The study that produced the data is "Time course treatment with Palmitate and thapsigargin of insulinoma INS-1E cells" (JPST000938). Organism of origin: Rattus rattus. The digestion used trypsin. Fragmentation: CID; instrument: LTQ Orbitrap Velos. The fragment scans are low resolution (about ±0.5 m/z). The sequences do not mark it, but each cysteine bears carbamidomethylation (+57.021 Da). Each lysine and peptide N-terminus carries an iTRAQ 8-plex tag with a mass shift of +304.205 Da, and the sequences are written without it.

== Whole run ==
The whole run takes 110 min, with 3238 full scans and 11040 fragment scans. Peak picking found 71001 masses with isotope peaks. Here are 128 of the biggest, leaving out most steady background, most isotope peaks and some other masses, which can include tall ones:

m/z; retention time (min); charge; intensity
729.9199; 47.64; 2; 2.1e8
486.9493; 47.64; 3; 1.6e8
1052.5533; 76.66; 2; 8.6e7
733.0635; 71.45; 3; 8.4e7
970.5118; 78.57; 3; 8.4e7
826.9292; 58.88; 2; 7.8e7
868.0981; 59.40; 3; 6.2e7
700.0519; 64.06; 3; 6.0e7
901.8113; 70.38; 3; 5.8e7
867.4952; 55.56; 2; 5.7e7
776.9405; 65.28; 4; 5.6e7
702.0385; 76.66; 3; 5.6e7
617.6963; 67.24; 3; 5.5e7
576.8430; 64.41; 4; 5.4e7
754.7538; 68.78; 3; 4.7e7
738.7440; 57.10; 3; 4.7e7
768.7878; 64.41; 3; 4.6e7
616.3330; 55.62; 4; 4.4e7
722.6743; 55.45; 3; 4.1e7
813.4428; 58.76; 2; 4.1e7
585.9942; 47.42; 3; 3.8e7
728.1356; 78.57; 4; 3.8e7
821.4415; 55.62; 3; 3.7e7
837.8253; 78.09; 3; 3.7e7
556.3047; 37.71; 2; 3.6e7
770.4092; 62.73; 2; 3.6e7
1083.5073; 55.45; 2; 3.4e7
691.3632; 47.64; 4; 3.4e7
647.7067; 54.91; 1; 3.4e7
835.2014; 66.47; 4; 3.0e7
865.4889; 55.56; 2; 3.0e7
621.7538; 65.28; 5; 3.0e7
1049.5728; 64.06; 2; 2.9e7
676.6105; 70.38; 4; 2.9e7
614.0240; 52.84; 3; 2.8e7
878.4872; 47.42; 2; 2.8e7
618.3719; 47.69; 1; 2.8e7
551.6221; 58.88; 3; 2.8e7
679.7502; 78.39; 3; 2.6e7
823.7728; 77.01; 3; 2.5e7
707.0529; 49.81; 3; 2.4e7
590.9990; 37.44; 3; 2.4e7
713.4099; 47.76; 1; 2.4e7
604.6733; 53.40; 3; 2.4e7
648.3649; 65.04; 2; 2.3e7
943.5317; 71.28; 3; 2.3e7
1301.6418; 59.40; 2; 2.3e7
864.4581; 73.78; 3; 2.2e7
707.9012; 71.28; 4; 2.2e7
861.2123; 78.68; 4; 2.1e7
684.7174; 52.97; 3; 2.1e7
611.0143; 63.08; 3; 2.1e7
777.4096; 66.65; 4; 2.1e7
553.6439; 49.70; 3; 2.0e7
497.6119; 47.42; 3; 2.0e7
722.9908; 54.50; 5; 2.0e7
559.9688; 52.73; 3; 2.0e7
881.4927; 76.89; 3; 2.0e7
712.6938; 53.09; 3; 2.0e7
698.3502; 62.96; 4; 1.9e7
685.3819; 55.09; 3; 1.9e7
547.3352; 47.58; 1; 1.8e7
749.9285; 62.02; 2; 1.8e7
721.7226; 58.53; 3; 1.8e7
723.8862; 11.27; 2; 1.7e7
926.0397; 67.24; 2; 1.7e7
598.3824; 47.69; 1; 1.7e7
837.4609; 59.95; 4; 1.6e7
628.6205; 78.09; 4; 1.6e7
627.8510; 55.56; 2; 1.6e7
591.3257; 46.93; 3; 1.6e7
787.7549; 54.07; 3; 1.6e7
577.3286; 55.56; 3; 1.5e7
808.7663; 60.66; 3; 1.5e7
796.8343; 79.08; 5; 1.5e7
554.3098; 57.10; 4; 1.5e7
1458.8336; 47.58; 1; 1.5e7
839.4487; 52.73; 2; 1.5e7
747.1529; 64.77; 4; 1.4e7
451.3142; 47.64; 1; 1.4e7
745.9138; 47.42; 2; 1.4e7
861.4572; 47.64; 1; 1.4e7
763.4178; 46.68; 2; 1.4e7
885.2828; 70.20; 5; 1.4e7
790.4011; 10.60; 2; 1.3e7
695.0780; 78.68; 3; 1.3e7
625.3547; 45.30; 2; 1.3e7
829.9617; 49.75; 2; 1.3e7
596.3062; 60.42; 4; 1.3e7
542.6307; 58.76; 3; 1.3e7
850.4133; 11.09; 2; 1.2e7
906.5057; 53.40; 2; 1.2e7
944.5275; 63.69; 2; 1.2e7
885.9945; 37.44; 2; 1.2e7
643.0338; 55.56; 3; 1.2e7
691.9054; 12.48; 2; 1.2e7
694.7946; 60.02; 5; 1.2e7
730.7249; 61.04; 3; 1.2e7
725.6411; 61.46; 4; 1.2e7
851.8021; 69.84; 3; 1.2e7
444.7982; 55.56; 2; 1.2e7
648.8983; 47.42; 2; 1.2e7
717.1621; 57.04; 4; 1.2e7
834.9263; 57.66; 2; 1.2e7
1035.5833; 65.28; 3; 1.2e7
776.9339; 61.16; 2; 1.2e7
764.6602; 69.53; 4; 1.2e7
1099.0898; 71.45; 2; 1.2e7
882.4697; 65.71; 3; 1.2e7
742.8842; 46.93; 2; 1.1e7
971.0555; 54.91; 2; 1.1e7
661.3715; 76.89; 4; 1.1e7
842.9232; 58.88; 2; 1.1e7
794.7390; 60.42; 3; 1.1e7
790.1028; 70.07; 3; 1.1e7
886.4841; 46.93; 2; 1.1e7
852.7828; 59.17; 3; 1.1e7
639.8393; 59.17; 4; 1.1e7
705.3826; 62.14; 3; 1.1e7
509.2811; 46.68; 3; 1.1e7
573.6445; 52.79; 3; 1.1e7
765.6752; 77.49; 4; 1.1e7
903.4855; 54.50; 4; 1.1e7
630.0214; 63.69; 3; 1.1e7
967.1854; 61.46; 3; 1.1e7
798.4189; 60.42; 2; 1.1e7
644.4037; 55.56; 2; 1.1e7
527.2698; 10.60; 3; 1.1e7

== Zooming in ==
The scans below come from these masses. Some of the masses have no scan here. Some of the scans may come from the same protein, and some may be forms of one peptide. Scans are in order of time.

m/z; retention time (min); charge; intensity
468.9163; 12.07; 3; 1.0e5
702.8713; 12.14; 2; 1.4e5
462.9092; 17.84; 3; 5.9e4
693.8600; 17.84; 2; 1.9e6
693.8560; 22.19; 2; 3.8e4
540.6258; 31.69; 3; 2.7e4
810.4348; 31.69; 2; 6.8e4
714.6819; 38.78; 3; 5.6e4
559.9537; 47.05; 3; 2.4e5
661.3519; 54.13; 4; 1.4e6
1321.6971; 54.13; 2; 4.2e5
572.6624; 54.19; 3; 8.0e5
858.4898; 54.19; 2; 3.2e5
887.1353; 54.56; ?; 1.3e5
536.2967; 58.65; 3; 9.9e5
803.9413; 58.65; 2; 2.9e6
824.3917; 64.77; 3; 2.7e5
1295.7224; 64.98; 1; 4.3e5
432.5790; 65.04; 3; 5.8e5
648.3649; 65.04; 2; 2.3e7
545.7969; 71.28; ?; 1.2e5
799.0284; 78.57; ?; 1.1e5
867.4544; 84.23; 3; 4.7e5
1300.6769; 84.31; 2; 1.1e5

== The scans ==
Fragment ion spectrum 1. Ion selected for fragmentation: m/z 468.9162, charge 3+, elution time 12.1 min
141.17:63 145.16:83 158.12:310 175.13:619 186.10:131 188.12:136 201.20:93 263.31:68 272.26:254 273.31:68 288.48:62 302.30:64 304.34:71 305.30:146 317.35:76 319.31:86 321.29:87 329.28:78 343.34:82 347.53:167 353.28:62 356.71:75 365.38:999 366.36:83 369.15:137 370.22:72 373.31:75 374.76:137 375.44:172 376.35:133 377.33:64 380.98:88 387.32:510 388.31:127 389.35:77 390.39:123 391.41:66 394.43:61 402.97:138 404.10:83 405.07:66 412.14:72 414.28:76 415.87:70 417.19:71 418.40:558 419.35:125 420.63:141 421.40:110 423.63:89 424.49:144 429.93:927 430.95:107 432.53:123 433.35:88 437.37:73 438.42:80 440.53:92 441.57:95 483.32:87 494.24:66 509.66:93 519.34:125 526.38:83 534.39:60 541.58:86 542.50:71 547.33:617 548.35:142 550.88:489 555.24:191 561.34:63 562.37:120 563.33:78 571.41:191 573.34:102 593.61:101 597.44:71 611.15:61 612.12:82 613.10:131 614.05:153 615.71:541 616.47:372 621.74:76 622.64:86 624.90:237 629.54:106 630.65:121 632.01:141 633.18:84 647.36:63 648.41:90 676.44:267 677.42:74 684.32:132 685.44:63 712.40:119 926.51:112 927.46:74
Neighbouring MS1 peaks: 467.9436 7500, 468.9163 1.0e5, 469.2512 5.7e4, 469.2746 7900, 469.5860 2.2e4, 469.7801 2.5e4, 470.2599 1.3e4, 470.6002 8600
Annotation:
175.13,y1
387.32,y3
365.38,y6^2+
429.93,y7^2+
494.24,y8^2+
418.40,b1
547.33,b2
676.44,b3
615.71,b8^2+
158.12,y1-NH3
390.39,a1
519.34,a2
648.41,a3
272.26,y4^2+ or y2-H2O
388.31,y3 isotope
419.35,b1 isotope
548.35,b2 isotope
677.42,b3 isotope
Best hit: IEEGERPDR
Posterior probability: 99%
From: RNA helicase (Mov10, A6K3P8, Rattus norvegicus)

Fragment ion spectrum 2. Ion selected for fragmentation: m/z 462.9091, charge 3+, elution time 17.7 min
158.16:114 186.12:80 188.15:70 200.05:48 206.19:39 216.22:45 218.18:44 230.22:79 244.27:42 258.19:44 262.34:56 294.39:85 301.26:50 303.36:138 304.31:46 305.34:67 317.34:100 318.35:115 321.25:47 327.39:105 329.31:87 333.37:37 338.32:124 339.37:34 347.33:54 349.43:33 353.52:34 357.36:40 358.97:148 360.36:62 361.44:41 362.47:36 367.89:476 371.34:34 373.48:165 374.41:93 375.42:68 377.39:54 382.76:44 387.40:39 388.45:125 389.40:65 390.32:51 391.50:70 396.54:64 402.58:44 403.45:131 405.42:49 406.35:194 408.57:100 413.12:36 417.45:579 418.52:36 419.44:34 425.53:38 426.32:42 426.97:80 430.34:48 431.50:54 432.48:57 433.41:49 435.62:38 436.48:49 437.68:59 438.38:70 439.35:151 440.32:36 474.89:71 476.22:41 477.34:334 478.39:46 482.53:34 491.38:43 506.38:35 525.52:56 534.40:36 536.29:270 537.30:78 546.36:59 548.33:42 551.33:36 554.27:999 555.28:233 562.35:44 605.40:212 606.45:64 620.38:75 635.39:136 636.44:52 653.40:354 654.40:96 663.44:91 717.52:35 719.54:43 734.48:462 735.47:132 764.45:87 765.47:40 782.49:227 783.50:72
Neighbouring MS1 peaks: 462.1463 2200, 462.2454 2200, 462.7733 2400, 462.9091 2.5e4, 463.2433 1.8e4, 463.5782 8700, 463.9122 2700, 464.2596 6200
Annotation:
338.32,y2
439.35,y3
554.27,y4
653.40,y5
327.39,y5^2+
782.49,y6
406.35,b1
477.34,b2
605.40,b3
734.48,b4
367.89,b4^2+
417.45,b5^2+
158.16,y1-NH3
536.29,y4-H2O
635.39,y5-H2O
318.35,y5-H2O^2+
764.45,y6-H2O
358.97,b4-H2O^2+
440.32,y3 isotope
478.39,b2 isotope
555.28,y4 isotope
606.45,b3 isotope
636.44,y5-H2O isotope
654.40,y5 isotope
735.47,b4 isotope
765.47,y6-H2O isotope
783.50,y6 isotope
Best hit: TAQEVDTYR
Posterior probability: 99%
From: Probable ATP-dependent RNA helicase DDX5 (Ddx5, A0A8I6G4Y3, Rattus norvegicus)

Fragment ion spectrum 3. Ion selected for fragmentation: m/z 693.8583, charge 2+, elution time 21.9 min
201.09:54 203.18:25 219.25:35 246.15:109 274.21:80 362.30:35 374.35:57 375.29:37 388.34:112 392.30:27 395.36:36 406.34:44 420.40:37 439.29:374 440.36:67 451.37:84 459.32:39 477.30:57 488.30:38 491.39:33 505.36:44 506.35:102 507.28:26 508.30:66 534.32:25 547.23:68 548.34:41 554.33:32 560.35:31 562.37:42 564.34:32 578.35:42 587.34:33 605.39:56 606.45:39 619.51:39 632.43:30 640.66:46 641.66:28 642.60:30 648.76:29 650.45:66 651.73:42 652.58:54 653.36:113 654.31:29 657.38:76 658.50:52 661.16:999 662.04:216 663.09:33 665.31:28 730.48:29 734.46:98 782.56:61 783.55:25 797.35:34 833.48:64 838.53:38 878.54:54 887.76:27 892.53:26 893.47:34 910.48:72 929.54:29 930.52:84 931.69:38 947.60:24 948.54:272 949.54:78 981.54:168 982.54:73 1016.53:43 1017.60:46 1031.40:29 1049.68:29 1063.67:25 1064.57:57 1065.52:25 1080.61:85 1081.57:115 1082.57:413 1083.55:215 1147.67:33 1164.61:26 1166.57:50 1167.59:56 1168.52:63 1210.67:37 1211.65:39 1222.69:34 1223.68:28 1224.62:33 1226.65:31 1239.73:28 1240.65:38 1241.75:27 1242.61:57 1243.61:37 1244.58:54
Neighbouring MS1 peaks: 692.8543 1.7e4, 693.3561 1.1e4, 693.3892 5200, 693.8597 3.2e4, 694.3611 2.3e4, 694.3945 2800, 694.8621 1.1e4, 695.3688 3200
Same neutral mass as scan 2, at another charge, but 4 min later. Shared peaks include scan 2's b1, b2, b3, b4, y3, y4 and y5.
Annotation:
439.29,y3
554.33,y4
653.36,y5
910.48,y7
981.54,y8
406.34,b1
477.30,b2
605.39,b3
734.46,b4
833.48,b5
948.54,b6
1049.68,b7
892.53,y7-H2O
893.47,y7-NH3
459.32,b2-H2O
587.34,b3-H2O
930.52,b6-H2O
440.36,y3 isotope
654.31,y5 isotope
931.69,b6-H2O isotope
949.54,b6 isotope
982.54,y8 isotope
Best hit: TAQEVDTYR
Posterior probability: 99%
From: Probable ATP-dependent RNA helicase DDX5 (Ddx5, A0A8I6G4Y3, Rattus norvegicus)

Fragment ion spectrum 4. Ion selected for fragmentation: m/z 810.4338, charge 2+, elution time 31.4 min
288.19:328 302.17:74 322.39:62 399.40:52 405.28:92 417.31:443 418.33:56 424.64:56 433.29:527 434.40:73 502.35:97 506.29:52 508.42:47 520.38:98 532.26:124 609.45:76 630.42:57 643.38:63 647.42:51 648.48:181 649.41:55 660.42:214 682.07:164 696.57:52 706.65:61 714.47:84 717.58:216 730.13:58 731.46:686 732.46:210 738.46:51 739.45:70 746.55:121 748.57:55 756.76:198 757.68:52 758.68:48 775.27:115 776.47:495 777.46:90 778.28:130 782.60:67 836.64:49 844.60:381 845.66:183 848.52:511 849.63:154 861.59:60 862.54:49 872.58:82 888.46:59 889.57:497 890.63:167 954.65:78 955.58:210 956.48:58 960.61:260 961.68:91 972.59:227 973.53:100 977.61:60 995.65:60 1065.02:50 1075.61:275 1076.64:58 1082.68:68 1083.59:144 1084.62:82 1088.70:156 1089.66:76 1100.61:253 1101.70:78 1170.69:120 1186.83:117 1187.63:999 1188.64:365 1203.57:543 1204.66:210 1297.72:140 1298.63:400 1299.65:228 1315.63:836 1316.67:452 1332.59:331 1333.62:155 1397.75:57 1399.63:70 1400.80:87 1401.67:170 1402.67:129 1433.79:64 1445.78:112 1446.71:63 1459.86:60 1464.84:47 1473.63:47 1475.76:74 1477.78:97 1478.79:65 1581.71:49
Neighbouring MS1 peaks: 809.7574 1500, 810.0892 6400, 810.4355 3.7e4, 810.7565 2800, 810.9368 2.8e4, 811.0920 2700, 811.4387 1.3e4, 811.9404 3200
Annotation:
288.19,y2
417.31,y3
532.26,y4
660.42,y5
731.46,y6
844.60,y7
972.59,y8
1100.61,y9
1187.63,y10
433.29,b1
520.38,b2
648.48,b3
776.47,b4
889.57,b5
960.61,b6
1088.70,b7
1203.57,b8
1332.59,b9
1445.78,b10
643.38,y5-NH3
714.47,y6-NH3
954.65,y8-H2O
955.58,y8-NH3
1082.68,y9-H2O
1083.59,y9-NH3
1170.69,y10-NH3
502.35,b2-H2O
630.42,b3-H2O
872.58,b5-NH3
405.28,a1
748.57,a4
861.59,a5
418.33,y3 isotope
434.40,b1 isotope
649.41,b3 isotope
732.46,y6 isotope
777.46,b4 isotope
845.66,y7 isotope
890.63,b5 isotope
956.48,y8-NH3 isotope
961.68,b6 isotope
973.53,y8 isotope
1084.62,y9-NH3 isotope
1089.66,b7 isotope
1101.70,y9 isotope
1188.64,y10 isotope
1204.66,b8 isotope
1333.62,b9 isotope
1446.71,b10 isotope
Best hit: QSQQIAQDELR
Posterior probability: 99%
From: Vacuolar protein sorting-associated protein 11 homolog (Vps11, D3ZTB4, Rattus norvegicus)

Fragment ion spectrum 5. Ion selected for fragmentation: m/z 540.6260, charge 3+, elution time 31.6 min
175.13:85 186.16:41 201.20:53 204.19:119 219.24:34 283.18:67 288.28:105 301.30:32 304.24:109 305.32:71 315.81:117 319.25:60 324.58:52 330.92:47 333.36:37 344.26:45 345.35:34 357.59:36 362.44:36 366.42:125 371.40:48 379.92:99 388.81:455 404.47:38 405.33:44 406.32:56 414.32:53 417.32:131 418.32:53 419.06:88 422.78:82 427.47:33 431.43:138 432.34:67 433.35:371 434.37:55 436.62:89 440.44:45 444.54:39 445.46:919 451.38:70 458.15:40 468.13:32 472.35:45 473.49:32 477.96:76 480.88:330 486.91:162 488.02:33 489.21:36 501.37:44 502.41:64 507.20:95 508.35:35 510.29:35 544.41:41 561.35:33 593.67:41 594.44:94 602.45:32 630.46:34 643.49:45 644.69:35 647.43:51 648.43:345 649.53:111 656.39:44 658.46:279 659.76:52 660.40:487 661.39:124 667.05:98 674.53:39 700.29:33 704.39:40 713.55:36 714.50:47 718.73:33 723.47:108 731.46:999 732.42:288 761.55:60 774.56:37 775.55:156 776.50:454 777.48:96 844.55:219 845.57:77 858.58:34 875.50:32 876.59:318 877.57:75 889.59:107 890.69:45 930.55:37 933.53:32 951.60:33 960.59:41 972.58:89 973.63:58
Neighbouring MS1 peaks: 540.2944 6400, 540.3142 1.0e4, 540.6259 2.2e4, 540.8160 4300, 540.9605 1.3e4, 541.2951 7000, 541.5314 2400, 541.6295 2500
The same neutral mass as scan 4, in a different charge state and at about the same time. Shared peaks include that scan's b5, b6, y2, y3, y5, y6, y7 and y8.
Annotation:
175.13,y1
288.28,y2
417.32,y3
660.40,y5
731.46,y6
366.42,y6^2+
844.55,y7
422.78,y7^2+
972.58,y8
486.91,y8^2+
594.44,y10^2+
433.35,b1
648.43,b3
776.50,b4
388.81,b4^2+
889.59,b5
445.46,b5^2+
960.59,b6
480.88,b6^2+
667.05,b9^2+
723.47,b10^2+
502.41,b2-H2O
630.46,b3-H2O
405.33,a1
434.37,b1 isotope
649.53,b3 isotope
661.39,y5 isotope
732.42,y6 isotope
777.48,b4 isotope
845.57,y7 isotope
890.69,b5 isotope
973.63,y8 isotope
Best hit: QSQQIAQDELR
Posterior probability: 99%
From: Vacuolar protein sorting-associated protein 11 homolog (Vps11, D3ZTB4, Rattus norvegicus)

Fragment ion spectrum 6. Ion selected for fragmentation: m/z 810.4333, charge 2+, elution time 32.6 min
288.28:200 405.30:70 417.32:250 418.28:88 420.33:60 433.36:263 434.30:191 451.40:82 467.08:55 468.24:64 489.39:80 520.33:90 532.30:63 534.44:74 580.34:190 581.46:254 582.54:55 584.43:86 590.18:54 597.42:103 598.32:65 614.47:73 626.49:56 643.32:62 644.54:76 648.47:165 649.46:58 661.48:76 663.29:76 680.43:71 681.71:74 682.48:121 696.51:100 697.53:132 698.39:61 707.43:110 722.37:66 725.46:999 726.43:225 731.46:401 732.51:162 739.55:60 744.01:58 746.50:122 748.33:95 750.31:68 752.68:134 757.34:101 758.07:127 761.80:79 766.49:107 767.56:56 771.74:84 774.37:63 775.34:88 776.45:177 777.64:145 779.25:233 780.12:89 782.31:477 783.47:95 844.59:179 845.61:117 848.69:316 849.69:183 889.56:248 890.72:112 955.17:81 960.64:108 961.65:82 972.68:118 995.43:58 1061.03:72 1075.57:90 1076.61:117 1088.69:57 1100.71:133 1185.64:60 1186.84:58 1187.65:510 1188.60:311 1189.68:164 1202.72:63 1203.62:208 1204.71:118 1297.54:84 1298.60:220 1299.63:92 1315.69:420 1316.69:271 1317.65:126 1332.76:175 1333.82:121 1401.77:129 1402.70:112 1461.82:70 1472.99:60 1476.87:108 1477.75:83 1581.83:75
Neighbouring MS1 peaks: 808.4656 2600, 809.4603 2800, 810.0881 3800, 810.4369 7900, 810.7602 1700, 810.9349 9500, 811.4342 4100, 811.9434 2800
Same precursor as scan 4. Shared peaks include that scan's y2, y3, y4, y6, y7, y8, y9 and y10.
Annotation:
288.28,y2
417.32,y3
532.30,y4
731.46,y6
844.59,y7
972.68,y8
1100.71,y9
1187.65,y10
433.36,b1
520.33,b2
648.47,b3
776.45,b4
889.56,b5
960.64,b6
1088.69,b7
1203.62,b8
1332.76,b9
643.32,y5-NH3
1185.64,b8-H2O
1315.69,b9-NH3
405.30,a1
418.28,y3 isotope
649.46,b3 isotope
732.51,y6 isotope
845.61,y7 isotope
890.72,b5 isotope
961.65,b6 isotope
1188.60,y10 isotope
1204.71,b8 isotope
1316.69,b9-NH3 isotope
1333.82,b9 isotope
Best hit: QSQQIAQDELR
Posterior probability: 99%
From: Vacuolar protein sorting-associated protein 11 homolog (Vps11, D3ZTB4, Rattus norvegicus)

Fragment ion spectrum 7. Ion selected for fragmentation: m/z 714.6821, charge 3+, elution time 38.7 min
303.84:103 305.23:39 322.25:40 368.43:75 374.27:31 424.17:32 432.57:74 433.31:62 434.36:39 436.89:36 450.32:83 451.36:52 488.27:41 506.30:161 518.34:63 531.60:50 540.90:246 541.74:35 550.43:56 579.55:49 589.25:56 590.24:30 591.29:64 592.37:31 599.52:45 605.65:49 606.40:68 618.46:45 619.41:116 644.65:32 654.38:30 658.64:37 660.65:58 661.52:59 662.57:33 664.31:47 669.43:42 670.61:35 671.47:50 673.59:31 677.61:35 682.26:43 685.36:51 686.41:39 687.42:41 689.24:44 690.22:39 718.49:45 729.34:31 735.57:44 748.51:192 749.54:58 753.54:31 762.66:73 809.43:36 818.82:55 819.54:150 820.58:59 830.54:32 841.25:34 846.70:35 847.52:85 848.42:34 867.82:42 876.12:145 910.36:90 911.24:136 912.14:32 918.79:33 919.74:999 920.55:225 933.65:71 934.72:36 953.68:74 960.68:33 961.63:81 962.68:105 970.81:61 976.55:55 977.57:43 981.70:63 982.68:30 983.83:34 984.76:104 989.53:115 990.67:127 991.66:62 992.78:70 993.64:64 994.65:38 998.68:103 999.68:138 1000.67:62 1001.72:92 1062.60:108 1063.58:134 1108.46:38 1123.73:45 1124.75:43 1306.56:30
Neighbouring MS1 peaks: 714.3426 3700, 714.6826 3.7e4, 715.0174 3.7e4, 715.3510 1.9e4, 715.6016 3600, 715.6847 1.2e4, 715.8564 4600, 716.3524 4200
Annotation:
322.25,y2
450.32,y3
606.40,y4
303.84,y4^2+
540.90,y8^2+
876.12,y14^2+
506.30,b2
619.41,b3
748.51,b4
819.54,b5
933.65,b6
1062.60,b7
911.24,b13^2+
984.76,b14^2+
305.23,y2-NH3
1063.58,y8-NH3
749.54,b4 isotope
820.58,b5 isotope
934.72,b6 isotope
Best hit: SNIEANESEEERQFR
Posterior probability: 99%
From: Calpain small subunit 1 (Capns1, Q64537, Rattus norvegicus)

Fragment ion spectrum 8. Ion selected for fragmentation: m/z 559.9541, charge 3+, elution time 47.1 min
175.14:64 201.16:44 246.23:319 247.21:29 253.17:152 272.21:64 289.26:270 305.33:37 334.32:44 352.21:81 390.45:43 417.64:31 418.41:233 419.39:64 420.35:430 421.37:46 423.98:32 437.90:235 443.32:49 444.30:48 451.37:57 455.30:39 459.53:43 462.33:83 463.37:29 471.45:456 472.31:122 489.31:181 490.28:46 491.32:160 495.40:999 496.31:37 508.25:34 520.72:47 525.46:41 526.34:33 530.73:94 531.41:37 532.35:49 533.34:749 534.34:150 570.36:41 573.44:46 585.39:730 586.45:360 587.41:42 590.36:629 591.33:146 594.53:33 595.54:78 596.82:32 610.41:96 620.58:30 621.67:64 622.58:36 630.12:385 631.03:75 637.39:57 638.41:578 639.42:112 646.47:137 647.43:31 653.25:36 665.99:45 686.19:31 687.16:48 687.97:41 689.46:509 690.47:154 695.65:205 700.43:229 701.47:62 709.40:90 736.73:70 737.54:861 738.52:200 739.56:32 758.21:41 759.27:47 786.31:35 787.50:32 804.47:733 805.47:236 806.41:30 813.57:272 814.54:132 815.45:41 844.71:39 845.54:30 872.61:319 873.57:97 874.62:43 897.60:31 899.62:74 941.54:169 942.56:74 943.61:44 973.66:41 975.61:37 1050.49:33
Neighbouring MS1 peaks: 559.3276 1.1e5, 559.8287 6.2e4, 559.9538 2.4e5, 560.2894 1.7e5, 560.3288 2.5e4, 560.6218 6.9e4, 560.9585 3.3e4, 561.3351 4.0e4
Annotation:
175.14,y1
289.26,y2
418.41,y3
489.31,y4
590.36,y5
689.46,y6
804.47,y7
941.54,y8
471.45,y8^2+
594.53,y10^2+
630.12,y11^2+
420.35,b1
491.32,b2
246.23,b2^2+
638.41,b3
737.54,b4
437.90,b5^2+
495.40,b6^2+
595.54,b8^2+
695.65,b10^2+
272.21,y2-NH3
462.33,y8-H2O^2+
610.41,a3
419.39,y3 isotope
421.37,b1 isotope
490.28,y4 isotope
591.33,y5 isotope
639.42,b3 isotope
690.47,y6 isotope
738.52,b4 isotope
805.47,y7 isotope
942.56,y8 isotope
Best hit: DAFVHDVTAENR
Posterior probability: 99%
From: Gamma-aminobutyric acid receptor subunit theta (Gabrq, A6KSY1, Rattus norvegicus)

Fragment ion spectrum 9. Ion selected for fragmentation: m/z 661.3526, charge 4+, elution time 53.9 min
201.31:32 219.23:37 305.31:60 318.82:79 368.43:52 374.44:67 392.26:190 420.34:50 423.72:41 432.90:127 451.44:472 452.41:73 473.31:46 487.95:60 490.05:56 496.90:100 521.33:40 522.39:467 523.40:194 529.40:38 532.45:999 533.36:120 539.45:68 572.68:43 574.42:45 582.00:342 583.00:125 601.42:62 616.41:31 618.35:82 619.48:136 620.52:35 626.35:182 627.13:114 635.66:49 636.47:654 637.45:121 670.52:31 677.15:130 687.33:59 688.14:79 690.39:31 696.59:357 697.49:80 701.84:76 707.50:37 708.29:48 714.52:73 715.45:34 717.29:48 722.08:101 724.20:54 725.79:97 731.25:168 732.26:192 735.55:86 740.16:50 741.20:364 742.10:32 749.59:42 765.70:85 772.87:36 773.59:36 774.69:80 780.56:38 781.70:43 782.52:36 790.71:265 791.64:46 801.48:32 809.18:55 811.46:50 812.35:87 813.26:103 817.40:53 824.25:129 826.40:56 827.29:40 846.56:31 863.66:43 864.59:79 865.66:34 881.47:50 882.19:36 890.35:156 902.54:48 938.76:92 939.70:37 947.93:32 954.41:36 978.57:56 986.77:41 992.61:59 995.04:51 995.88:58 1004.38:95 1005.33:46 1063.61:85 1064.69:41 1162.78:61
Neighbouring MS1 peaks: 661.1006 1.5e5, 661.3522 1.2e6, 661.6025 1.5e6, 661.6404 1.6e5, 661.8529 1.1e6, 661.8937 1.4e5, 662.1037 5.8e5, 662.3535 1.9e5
Annotation:
451.44,y1
522.39,y2
636.47,y3
749.59,y4
863.66,y5
978.57,y6
626.35,y9^2+
677.15,y10^2+
741.20,y11^2+
790.71,y12^2+
392.26,b1
735.55,b4
864.59,b5
992.61,b6
496.90,b6^2+
1063.61,b7
532.45,b7^2+
1162.78,b8
582.00,b8^2+
696.59,b10^2+
619.48,y3-NH3
824.25,b13-H2O^2+
938.76,b15-H2O^2+
618.35,b3-H2O or y3-H2O
890.35,y14^2+ or b14^2+
1004.38,y16^2+ or b16^2+
452.41,y1 isotope
523.40,y2 isotope
620.52,y3-NH3 isotope
637.45,y3 isotope
865.66,b5 isotope
1064.69,b7 isotope
Best hit: SPM(ox)VEQAVQTSSVDNLNAK
Posterior probability: 99%
From: LSM family member 14B (Lsm14b, A0A0G2JZY0, Rattus norvegicus)

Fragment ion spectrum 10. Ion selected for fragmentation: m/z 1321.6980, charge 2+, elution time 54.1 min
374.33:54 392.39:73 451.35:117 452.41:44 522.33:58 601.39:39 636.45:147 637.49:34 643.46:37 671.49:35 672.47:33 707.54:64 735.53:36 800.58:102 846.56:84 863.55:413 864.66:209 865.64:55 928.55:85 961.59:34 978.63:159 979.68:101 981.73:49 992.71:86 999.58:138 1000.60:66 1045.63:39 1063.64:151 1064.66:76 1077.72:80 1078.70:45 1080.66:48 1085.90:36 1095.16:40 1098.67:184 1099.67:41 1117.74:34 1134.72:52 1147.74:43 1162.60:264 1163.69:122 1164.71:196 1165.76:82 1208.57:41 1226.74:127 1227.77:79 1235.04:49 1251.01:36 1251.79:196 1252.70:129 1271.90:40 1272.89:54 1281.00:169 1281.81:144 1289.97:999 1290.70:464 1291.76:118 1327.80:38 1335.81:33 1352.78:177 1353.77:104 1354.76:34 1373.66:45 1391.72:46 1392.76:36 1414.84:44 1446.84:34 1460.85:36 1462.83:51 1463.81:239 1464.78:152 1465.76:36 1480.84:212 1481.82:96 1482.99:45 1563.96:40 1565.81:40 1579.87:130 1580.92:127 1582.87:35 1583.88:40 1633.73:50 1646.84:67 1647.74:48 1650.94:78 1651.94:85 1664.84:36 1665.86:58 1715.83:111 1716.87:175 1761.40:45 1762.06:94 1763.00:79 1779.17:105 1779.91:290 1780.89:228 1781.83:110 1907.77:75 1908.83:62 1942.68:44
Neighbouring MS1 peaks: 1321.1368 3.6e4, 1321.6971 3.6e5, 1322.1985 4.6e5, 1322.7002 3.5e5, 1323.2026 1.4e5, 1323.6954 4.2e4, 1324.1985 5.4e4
The same neutral mass as scan 9, in a different charge state and at about the same time. Shared peaks include that scan's b4, b6, b7, b8, y1, y2, y5 and y6.
Annotation:
451.35,y1
522.33,y2
863.55,y5
978.63,y6
1164.71,y8
1251.79,y9
1352.78,y10
1480.84,y11
1579.87,y12
1650.94,y13
1779.17,y14
392.39,b1
735.53,b4
992.71,b6
1063.64,b7
1162.60,b8
1290.70,b9
1391.72,b10
1565.81,b12
1664.84,b13
1779.91,b14
961.59,y6-NH3
1147.74,y8-NH3
1335.81,y10-NH3
1462.83,y11-H2O
1463.81,y11-NH3
1045.63,b7-H2O
1373.66,b10-H2O
1460.85,b11-H2O
1646.84,b13-H2O
707.54,a4
1134.72,a8
636.45,y3 or b3
846.56,y5-NH3 or b5-H2O
452.41,y1 isotope
864.66,y5 isotope
979.68,y6 isotope
1064.66,b7 isotope
1163.69,b8 isotope
1165.76,y8 isotope
1252.70,y9 isotope
1291.76,b9 isotope
1353.77,y10 isotope
1392.76,b10 isotope
1464.78,y11-NH3 isotope
1481.82,y11 isotope
1580.92,y12 isotope
1647.74,b13-H2O isotope
1651.94,y13 isotope
1780.89,b14 isotope
Best hit: SPM(ox)VEQAVQTSSVDNLNAK
Posterior probability: 99%
From: LSM family member 14B (Lsm14b, A0A0G2JZY0, Rattus norvegicus)

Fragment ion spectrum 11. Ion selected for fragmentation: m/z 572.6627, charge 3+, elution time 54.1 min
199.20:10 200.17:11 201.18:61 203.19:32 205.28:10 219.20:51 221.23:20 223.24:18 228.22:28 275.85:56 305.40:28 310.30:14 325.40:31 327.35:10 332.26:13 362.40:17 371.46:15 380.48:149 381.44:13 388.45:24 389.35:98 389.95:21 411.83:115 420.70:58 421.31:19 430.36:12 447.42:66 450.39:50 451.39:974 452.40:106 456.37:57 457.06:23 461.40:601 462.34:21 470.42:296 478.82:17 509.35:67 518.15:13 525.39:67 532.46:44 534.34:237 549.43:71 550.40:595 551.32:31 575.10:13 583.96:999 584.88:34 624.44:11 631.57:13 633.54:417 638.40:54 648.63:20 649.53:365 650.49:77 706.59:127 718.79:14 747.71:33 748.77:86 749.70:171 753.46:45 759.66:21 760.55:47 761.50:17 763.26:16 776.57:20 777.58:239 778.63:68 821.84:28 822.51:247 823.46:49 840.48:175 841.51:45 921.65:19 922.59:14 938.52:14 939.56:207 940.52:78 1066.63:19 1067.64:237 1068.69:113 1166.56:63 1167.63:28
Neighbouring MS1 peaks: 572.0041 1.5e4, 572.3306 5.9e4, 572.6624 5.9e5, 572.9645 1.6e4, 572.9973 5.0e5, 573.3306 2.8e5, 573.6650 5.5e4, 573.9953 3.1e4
Annotation:
451.39,y1
550.40,y2
275.85,y2^2+
649.53,y3
325.40,y3^2+
777.58,y4
389.35,y4^2+
509.35,b2
638.40,b3
753.46,b4
840.48,b5
420.70,b5^2+
939.56,b6
470.42,b6^2+
1067.64,b7
534.34,b7^2+
1166.56,b8
583.96,b8^2+
633.54,b9^2+
532.46,y2-H2O
759.66,y4-H2O
760.55,y4-NH3
822.51,b5-H2O
411.83,b5-H2O^2+
461.40,b6-H2O^2+
525.39,b7-H2O^2+
452.40,y1 isotope
551.32,y2 isotope
650.49,y3 isotope
761.50,y4-NH3 isotope
778.63,y4 isotope
823.46,b5-H2O isotope
841.51,b5 isotope
940.52,b6 isotope
1068.69,b7 isotope
1167.63,b8 isotope
Best hit: GFEDSVQVVK
Posterior probability: 99%
From: Similar to human chromosome 5 open reading frame 15 (C10h5orf15, D3ZQ77, Rattus norvegicus)

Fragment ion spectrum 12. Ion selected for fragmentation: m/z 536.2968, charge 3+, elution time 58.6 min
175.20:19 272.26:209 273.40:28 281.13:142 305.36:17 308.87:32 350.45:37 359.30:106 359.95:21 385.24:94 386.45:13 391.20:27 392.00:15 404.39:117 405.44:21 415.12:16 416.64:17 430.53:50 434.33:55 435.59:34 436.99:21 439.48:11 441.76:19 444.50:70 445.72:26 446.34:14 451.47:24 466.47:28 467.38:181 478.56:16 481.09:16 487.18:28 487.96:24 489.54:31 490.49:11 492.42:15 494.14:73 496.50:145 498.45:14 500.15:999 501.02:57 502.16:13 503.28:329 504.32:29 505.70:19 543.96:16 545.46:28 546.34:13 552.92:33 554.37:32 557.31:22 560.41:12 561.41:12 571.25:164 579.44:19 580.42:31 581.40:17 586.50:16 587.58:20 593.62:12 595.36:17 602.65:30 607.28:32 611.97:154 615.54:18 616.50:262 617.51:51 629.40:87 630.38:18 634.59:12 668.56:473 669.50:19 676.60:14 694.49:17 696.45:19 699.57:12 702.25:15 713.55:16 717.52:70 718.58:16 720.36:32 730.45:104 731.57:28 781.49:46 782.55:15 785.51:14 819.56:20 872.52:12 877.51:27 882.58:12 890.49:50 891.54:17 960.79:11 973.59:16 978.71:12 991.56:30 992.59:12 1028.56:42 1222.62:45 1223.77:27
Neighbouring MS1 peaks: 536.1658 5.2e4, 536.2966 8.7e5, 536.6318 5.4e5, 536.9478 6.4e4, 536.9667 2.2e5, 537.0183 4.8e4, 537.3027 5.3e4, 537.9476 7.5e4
Annotation:
272.26,y2
385.24,y3
500.15,y4
629.40,y5
730.45,y6
890.49,y7
991.56,y8
496.50,y8^2+
552.92,y9^2+
404.39,b1
503.28,b2
616.50,b3
717.52,b4
359.30,b4^2+
877.51,b5
554.37,b7^2+
1222.62,b8
611.97,b8^2+
668.56,b9^2+
545.46,b7-H2O^2+
405.44,b1 isotope
501.02,y4 isotope
504.32,b2 isotope
617.51,b3 isotope
630.38,y5 isotope
718.58,b4 isotope
731.57,y6 isotope
891.54,y7 isotope
992.59,y8 isotope
1223.77,b8 isotope
Best hit: VVITCTEDLPR
Posterior probability: 99%
From: Mediator of DNA damage checkpoint protein 1 (Mdc1, Q5U2M8, Rattus norvegicus)

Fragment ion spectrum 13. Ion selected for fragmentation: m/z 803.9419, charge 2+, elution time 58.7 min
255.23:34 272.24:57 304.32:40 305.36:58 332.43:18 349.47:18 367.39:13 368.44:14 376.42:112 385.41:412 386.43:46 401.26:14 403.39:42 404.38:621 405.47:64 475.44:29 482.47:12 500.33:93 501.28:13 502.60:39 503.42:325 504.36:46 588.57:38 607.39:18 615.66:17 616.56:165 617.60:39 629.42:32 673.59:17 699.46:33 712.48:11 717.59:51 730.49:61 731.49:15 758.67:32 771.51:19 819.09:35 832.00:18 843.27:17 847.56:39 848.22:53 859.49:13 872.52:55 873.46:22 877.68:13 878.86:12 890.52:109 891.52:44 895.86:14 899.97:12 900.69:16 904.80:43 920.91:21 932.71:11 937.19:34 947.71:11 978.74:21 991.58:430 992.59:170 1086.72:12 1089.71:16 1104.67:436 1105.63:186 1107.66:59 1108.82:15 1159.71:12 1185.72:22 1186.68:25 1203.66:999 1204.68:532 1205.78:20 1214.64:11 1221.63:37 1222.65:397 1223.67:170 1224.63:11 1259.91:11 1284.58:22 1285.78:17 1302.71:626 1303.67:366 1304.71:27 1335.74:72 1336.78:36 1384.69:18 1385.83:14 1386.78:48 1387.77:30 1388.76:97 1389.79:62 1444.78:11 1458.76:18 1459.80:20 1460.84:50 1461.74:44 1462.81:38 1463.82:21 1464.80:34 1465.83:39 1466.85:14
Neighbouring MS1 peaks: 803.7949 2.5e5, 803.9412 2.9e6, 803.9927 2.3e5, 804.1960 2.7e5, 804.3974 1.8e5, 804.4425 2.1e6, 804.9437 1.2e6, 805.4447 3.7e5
Same neutral mass as scan 12, at another charge and at about the same time. The peaks in common include scan 12's b8, y2, y3, y4, y5, y6, y7 and y8.
Annotation:
272.24,y2
385.41,y3
500.33,y4
629.42,y5
730.49,y6
890.52,y7
991.58,y8
1104.67,y9
1203.66,y10
404.38,b1
503.42,b2
616.56,b3
717.59,b4
978.74,b6
1107.66,b7
1222.65,b8
1335.74,b9
255.23,y2-NH3
872.52,y7-H2O
1185.72,y10-H2O
1186.68,y10-NH3
699.46,b4-H2O
376.42,a1
475.44,a2
588.57,a3
386.43,y3 isotope
405.47,b1 isotope
501.28,y4 isotope
504.36,b2 isotope
617.60,b3 isotope
731.49,y6 isotope
891.52,y7 isotope
992.59,y8 isotope
1105.63,y9 isotope
1108.82,b7 isotope
1204.68,y10 isotope
1223.67,b8 isotope
1336.78,b9 isotope
Best hit: VVITCTEDLPR
Posterior probability: 99%
From: Mediator of DNA damage checkpoint protein 1 (Mdc1, Q5U2M8, Rattus norvegicus)

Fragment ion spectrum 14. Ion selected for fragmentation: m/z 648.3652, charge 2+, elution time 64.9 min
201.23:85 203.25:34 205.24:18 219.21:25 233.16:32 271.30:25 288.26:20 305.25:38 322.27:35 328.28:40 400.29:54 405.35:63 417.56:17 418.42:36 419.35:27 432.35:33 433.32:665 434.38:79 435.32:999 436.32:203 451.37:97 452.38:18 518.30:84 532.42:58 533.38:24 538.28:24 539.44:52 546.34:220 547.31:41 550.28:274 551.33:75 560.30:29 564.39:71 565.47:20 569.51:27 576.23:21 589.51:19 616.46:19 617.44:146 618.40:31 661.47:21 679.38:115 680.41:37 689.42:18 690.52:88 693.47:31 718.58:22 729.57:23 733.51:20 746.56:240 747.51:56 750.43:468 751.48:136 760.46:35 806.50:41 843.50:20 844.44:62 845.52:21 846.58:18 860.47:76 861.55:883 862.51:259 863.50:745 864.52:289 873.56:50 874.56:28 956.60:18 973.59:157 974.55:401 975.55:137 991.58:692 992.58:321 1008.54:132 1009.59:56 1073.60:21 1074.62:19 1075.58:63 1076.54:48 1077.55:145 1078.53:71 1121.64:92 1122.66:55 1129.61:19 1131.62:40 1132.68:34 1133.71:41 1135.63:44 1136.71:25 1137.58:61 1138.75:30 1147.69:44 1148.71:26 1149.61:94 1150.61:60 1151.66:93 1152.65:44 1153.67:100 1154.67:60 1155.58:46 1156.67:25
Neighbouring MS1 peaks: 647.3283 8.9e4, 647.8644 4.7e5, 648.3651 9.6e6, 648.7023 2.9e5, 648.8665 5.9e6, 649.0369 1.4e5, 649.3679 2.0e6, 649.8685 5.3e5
Annotation:
288.26,y2
435.32,y3
550.28,y4
679.38,y5
750.43,y6
863.50,y7
433.32,b1
546.34,b2
617.44,b3
746.56,b4
861.55,b5
1008.54,b6
1121.64,b7
271.30,y2-NH3
532.42,y4-H2O
661.47,y5-H2O
843.50,b5-H2O
844.44,b5-NH3
991.58,b6-NH3
405.35,a1
518.30,a2
434.38,b1 isotope
436.32,y3 isotope
547.31,b2 isotope
551.33,y4 isotope
618.40,b3 isotope
680.41,y5 isotope
747.51,b4 isotope
751.48,y6 isotope
862.51,b5 isotope
864.52,y7 isotope
992.58,b6-NH3 isotope
1009.59,b6 isotope
1122.66,b7 isotope
Best hit: QLAEDFLR
Posterior probability: 99%
From: a variant or close relative of Probable ATP-dependent RNA helicase DDX5 (Ddx5, A0A8I6G4Y3, Rattus norvegicus)

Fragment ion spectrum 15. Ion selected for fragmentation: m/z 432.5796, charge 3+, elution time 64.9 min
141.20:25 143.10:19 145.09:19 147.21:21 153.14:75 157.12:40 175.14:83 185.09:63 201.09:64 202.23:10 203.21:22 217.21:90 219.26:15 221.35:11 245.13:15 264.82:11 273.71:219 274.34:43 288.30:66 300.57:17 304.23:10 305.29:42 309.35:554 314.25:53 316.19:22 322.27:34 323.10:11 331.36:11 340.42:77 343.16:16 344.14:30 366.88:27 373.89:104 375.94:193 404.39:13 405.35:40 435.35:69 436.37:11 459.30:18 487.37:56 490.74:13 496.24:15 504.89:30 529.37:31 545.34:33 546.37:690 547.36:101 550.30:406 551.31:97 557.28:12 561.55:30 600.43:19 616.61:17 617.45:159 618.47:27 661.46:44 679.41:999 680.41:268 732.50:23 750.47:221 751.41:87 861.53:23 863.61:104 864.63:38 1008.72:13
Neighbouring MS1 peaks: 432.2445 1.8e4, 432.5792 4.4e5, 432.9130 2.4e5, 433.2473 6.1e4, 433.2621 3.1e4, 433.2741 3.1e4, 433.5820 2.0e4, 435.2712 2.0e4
The same neutral mass as scan 14, in a different charge state and at about the same time. Shared peaks include that scan's b3, b5, y2, y3, y4, y5, y6 and y7.
Annotation:
175.14,y1
288.30,y2
435.35,y3
550.30,y4
679.41,y5
340.42,y5^2+
750.47,y6
375.94,y6^2+
863.61,y7
217.21,b1^2+
546.37,b2
273.71,b2^2+
617.45,b3
309.35,b3^2+
373.89,b4^2+
861.53,b5
504.89,b6^2+
561.55,b7^2+
157.12,y1-H2O
366.88,y6-H2O^2+
529.37,b2-NH3
405.35,a1
436.37,y3 isotope
547.36,b2 isotope
551.31,y4 isotope
618.47,b3 isotope
680.41,y5 isotope
751.41,y6 isotope
864.63,y7 isotope
Best hit: QLAEDFLR
Posterior probability: 99%
From: a variant or close relative of Probable ATP-dependent RNA helicase DDX5 (Ddx5, A0A8I6G4Y3, Rattus norvegicus)

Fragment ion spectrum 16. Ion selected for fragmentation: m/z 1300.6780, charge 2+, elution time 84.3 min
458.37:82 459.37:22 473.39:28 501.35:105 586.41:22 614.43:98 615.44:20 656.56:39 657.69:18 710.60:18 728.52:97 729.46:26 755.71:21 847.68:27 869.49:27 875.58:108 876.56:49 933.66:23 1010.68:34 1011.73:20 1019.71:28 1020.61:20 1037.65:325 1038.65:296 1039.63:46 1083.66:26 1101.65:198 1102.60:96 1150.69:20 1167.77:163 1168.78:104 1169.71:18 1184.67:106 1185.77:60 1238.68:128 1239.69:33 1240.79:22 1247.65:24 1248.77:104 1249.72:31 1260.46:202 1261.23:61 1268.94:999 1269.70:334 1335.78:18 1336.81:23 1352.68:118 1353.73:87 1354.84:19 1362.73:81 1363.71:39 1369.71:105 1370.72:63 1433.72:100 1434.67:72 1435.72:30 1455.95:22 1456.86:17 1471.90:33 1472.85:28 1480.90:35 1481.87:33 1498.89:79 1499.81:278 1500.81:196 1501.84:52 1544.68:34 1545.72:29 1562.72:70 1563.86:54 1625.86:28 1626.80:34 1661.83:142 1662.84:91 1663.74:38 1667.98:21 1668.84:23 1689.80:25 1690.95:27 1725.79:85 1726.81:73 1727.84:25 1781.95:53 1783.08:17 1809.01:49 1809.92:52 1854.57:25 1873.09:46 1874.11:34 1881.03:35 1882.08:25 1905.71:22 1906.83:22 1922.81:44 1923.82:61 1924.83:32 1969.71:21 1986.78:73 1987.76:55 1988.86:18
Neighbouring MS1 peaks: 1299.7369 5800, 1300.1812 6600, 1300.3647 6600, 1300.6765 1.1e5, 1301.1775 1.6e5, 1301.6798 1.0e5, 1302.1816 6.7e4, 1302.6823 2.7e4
Annotation:
458.37,y4
933.66,y8
1101.65,y10
1248.77,y11
1362.73,y12
1433.72,y13
1562.72,y14
1725.79,y15
501.35,b2
614.43,b3
728.52,b4
875.58,b5
1038.65,b6
1167.77,b7
1238.68,b8
1352.68,b9
1499.81,b10
1667.98,b12
1781.95,b13
1881.03,b14
1083.66,y10-H2O
1150.69,b7-NH3
1335.78,b9-NH3
473.39,a2
586.41,a3
847.68,a5
1010.68,a6
1471.90,a10
459.37,y4 isotope
615.44,b3 isotope
729.46,b4 isotope
876.56,b5 isotope
1039.63,b6 isotope
1102.60,y10 isotope
1168.78,b7 isotope
1239.69,b8 isotope
1249.72,y11 isotope
1353.73,b9 isotope
1363.71,y12 isotope
1434.67,y13 isotope
1500.81,b10 isotope
1563.86,y14 isotope
1668.84,b12 isotope
1726.81,y15 isotope
1783.08,b13 isotope
1882.08,b14 isotope
Best hit: PVLNFYEANFPANVM(ox)DVIAR
Posterior probability: 99%
From: Probable ATP-dependent RNA helicase DDX5 (Ddx5, A0A8I6G4Y3, Rattus norvegicus)

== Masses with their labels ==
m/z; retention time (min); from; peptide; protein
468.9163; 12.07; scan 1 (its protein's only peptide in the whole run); IEEGERPDR; Mov10 (rests on one peptide)
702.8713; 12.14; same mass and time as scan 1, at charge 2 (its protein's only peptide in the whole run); IEEGERPDR; Mov10 (rests on one peptide)
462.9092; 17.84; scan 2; TAQEVDTYR; Ddx5
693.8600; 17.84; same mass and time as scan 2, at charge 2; TAQEVDTYR; Ddx5
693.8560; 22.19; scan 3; TAQEVDTYR; Ddx5
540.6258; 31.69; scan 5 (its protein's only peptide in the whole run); QSQQIAQDELR; Vps11 (rests on one peptide)
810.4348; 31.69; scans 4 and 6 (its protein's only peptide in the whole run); QSQQIAQDELR; Vps11 (rests on one peptide)
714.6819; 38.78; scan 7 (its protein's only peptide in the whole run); SNIEANESEEERQFR; Capns1 (rests on one peptide)
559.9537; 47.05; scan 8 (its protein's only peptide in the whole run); DAFVHDVTAENR; Gabrq (rests on one peptide)
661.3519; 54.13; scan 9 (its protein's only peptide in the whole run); SPM(ox)VEQAVQTSSVDNLNAK; Lsm14b (rests on one peptide)
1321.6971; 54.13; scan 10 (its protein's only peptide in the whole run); SPM(ox)VEQAVQTSSVDNLNAK; Lsm14b (rests on one peptide)
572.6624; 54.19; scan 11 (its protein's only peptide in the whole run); GFEDSVQVVK; C10h5orf15 (rests on one peptide)
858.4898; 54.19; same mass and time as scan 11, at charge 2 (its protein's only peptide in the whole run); GFEDSVQVVK; C10h5orf15 (rests on one peptide)
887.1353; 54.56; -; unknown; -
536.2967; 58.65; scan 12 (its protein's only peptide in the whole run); VVITCTEDLPR; Mdc1 (rests on one peptide)
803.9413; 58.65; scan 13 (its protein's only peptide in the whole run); VVITCTEDLPR; Mdc1 (rests on one peptide)
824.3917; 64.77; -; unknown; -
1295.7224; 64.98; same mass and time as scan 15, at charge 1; QLAEDFLR; a variant or close relative of Ddx5
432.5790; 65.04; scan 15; QLAEDFLR; a variant or close relative of Ddx5
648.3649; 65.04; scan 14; QLAEDFLR; a variant or close relative of Ddx5
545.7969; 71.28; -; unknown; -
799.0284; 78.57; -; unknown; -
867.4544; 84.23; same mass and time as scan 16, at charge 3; PVLNFYEANFPANVM(ox)DVIAR; Ddx5
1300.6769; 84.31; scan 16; PVLNFYEANFPANVM(ox)DVIAR; Ddx5

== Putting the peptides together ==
- Scans 2, 3, 14, 15 and 16: 3 peptides of Probable ATP-dependent RNA helicase DDX5 (Ddx5, A0A8I6G4Y3, Rattus norvegicus) or of its close relatives.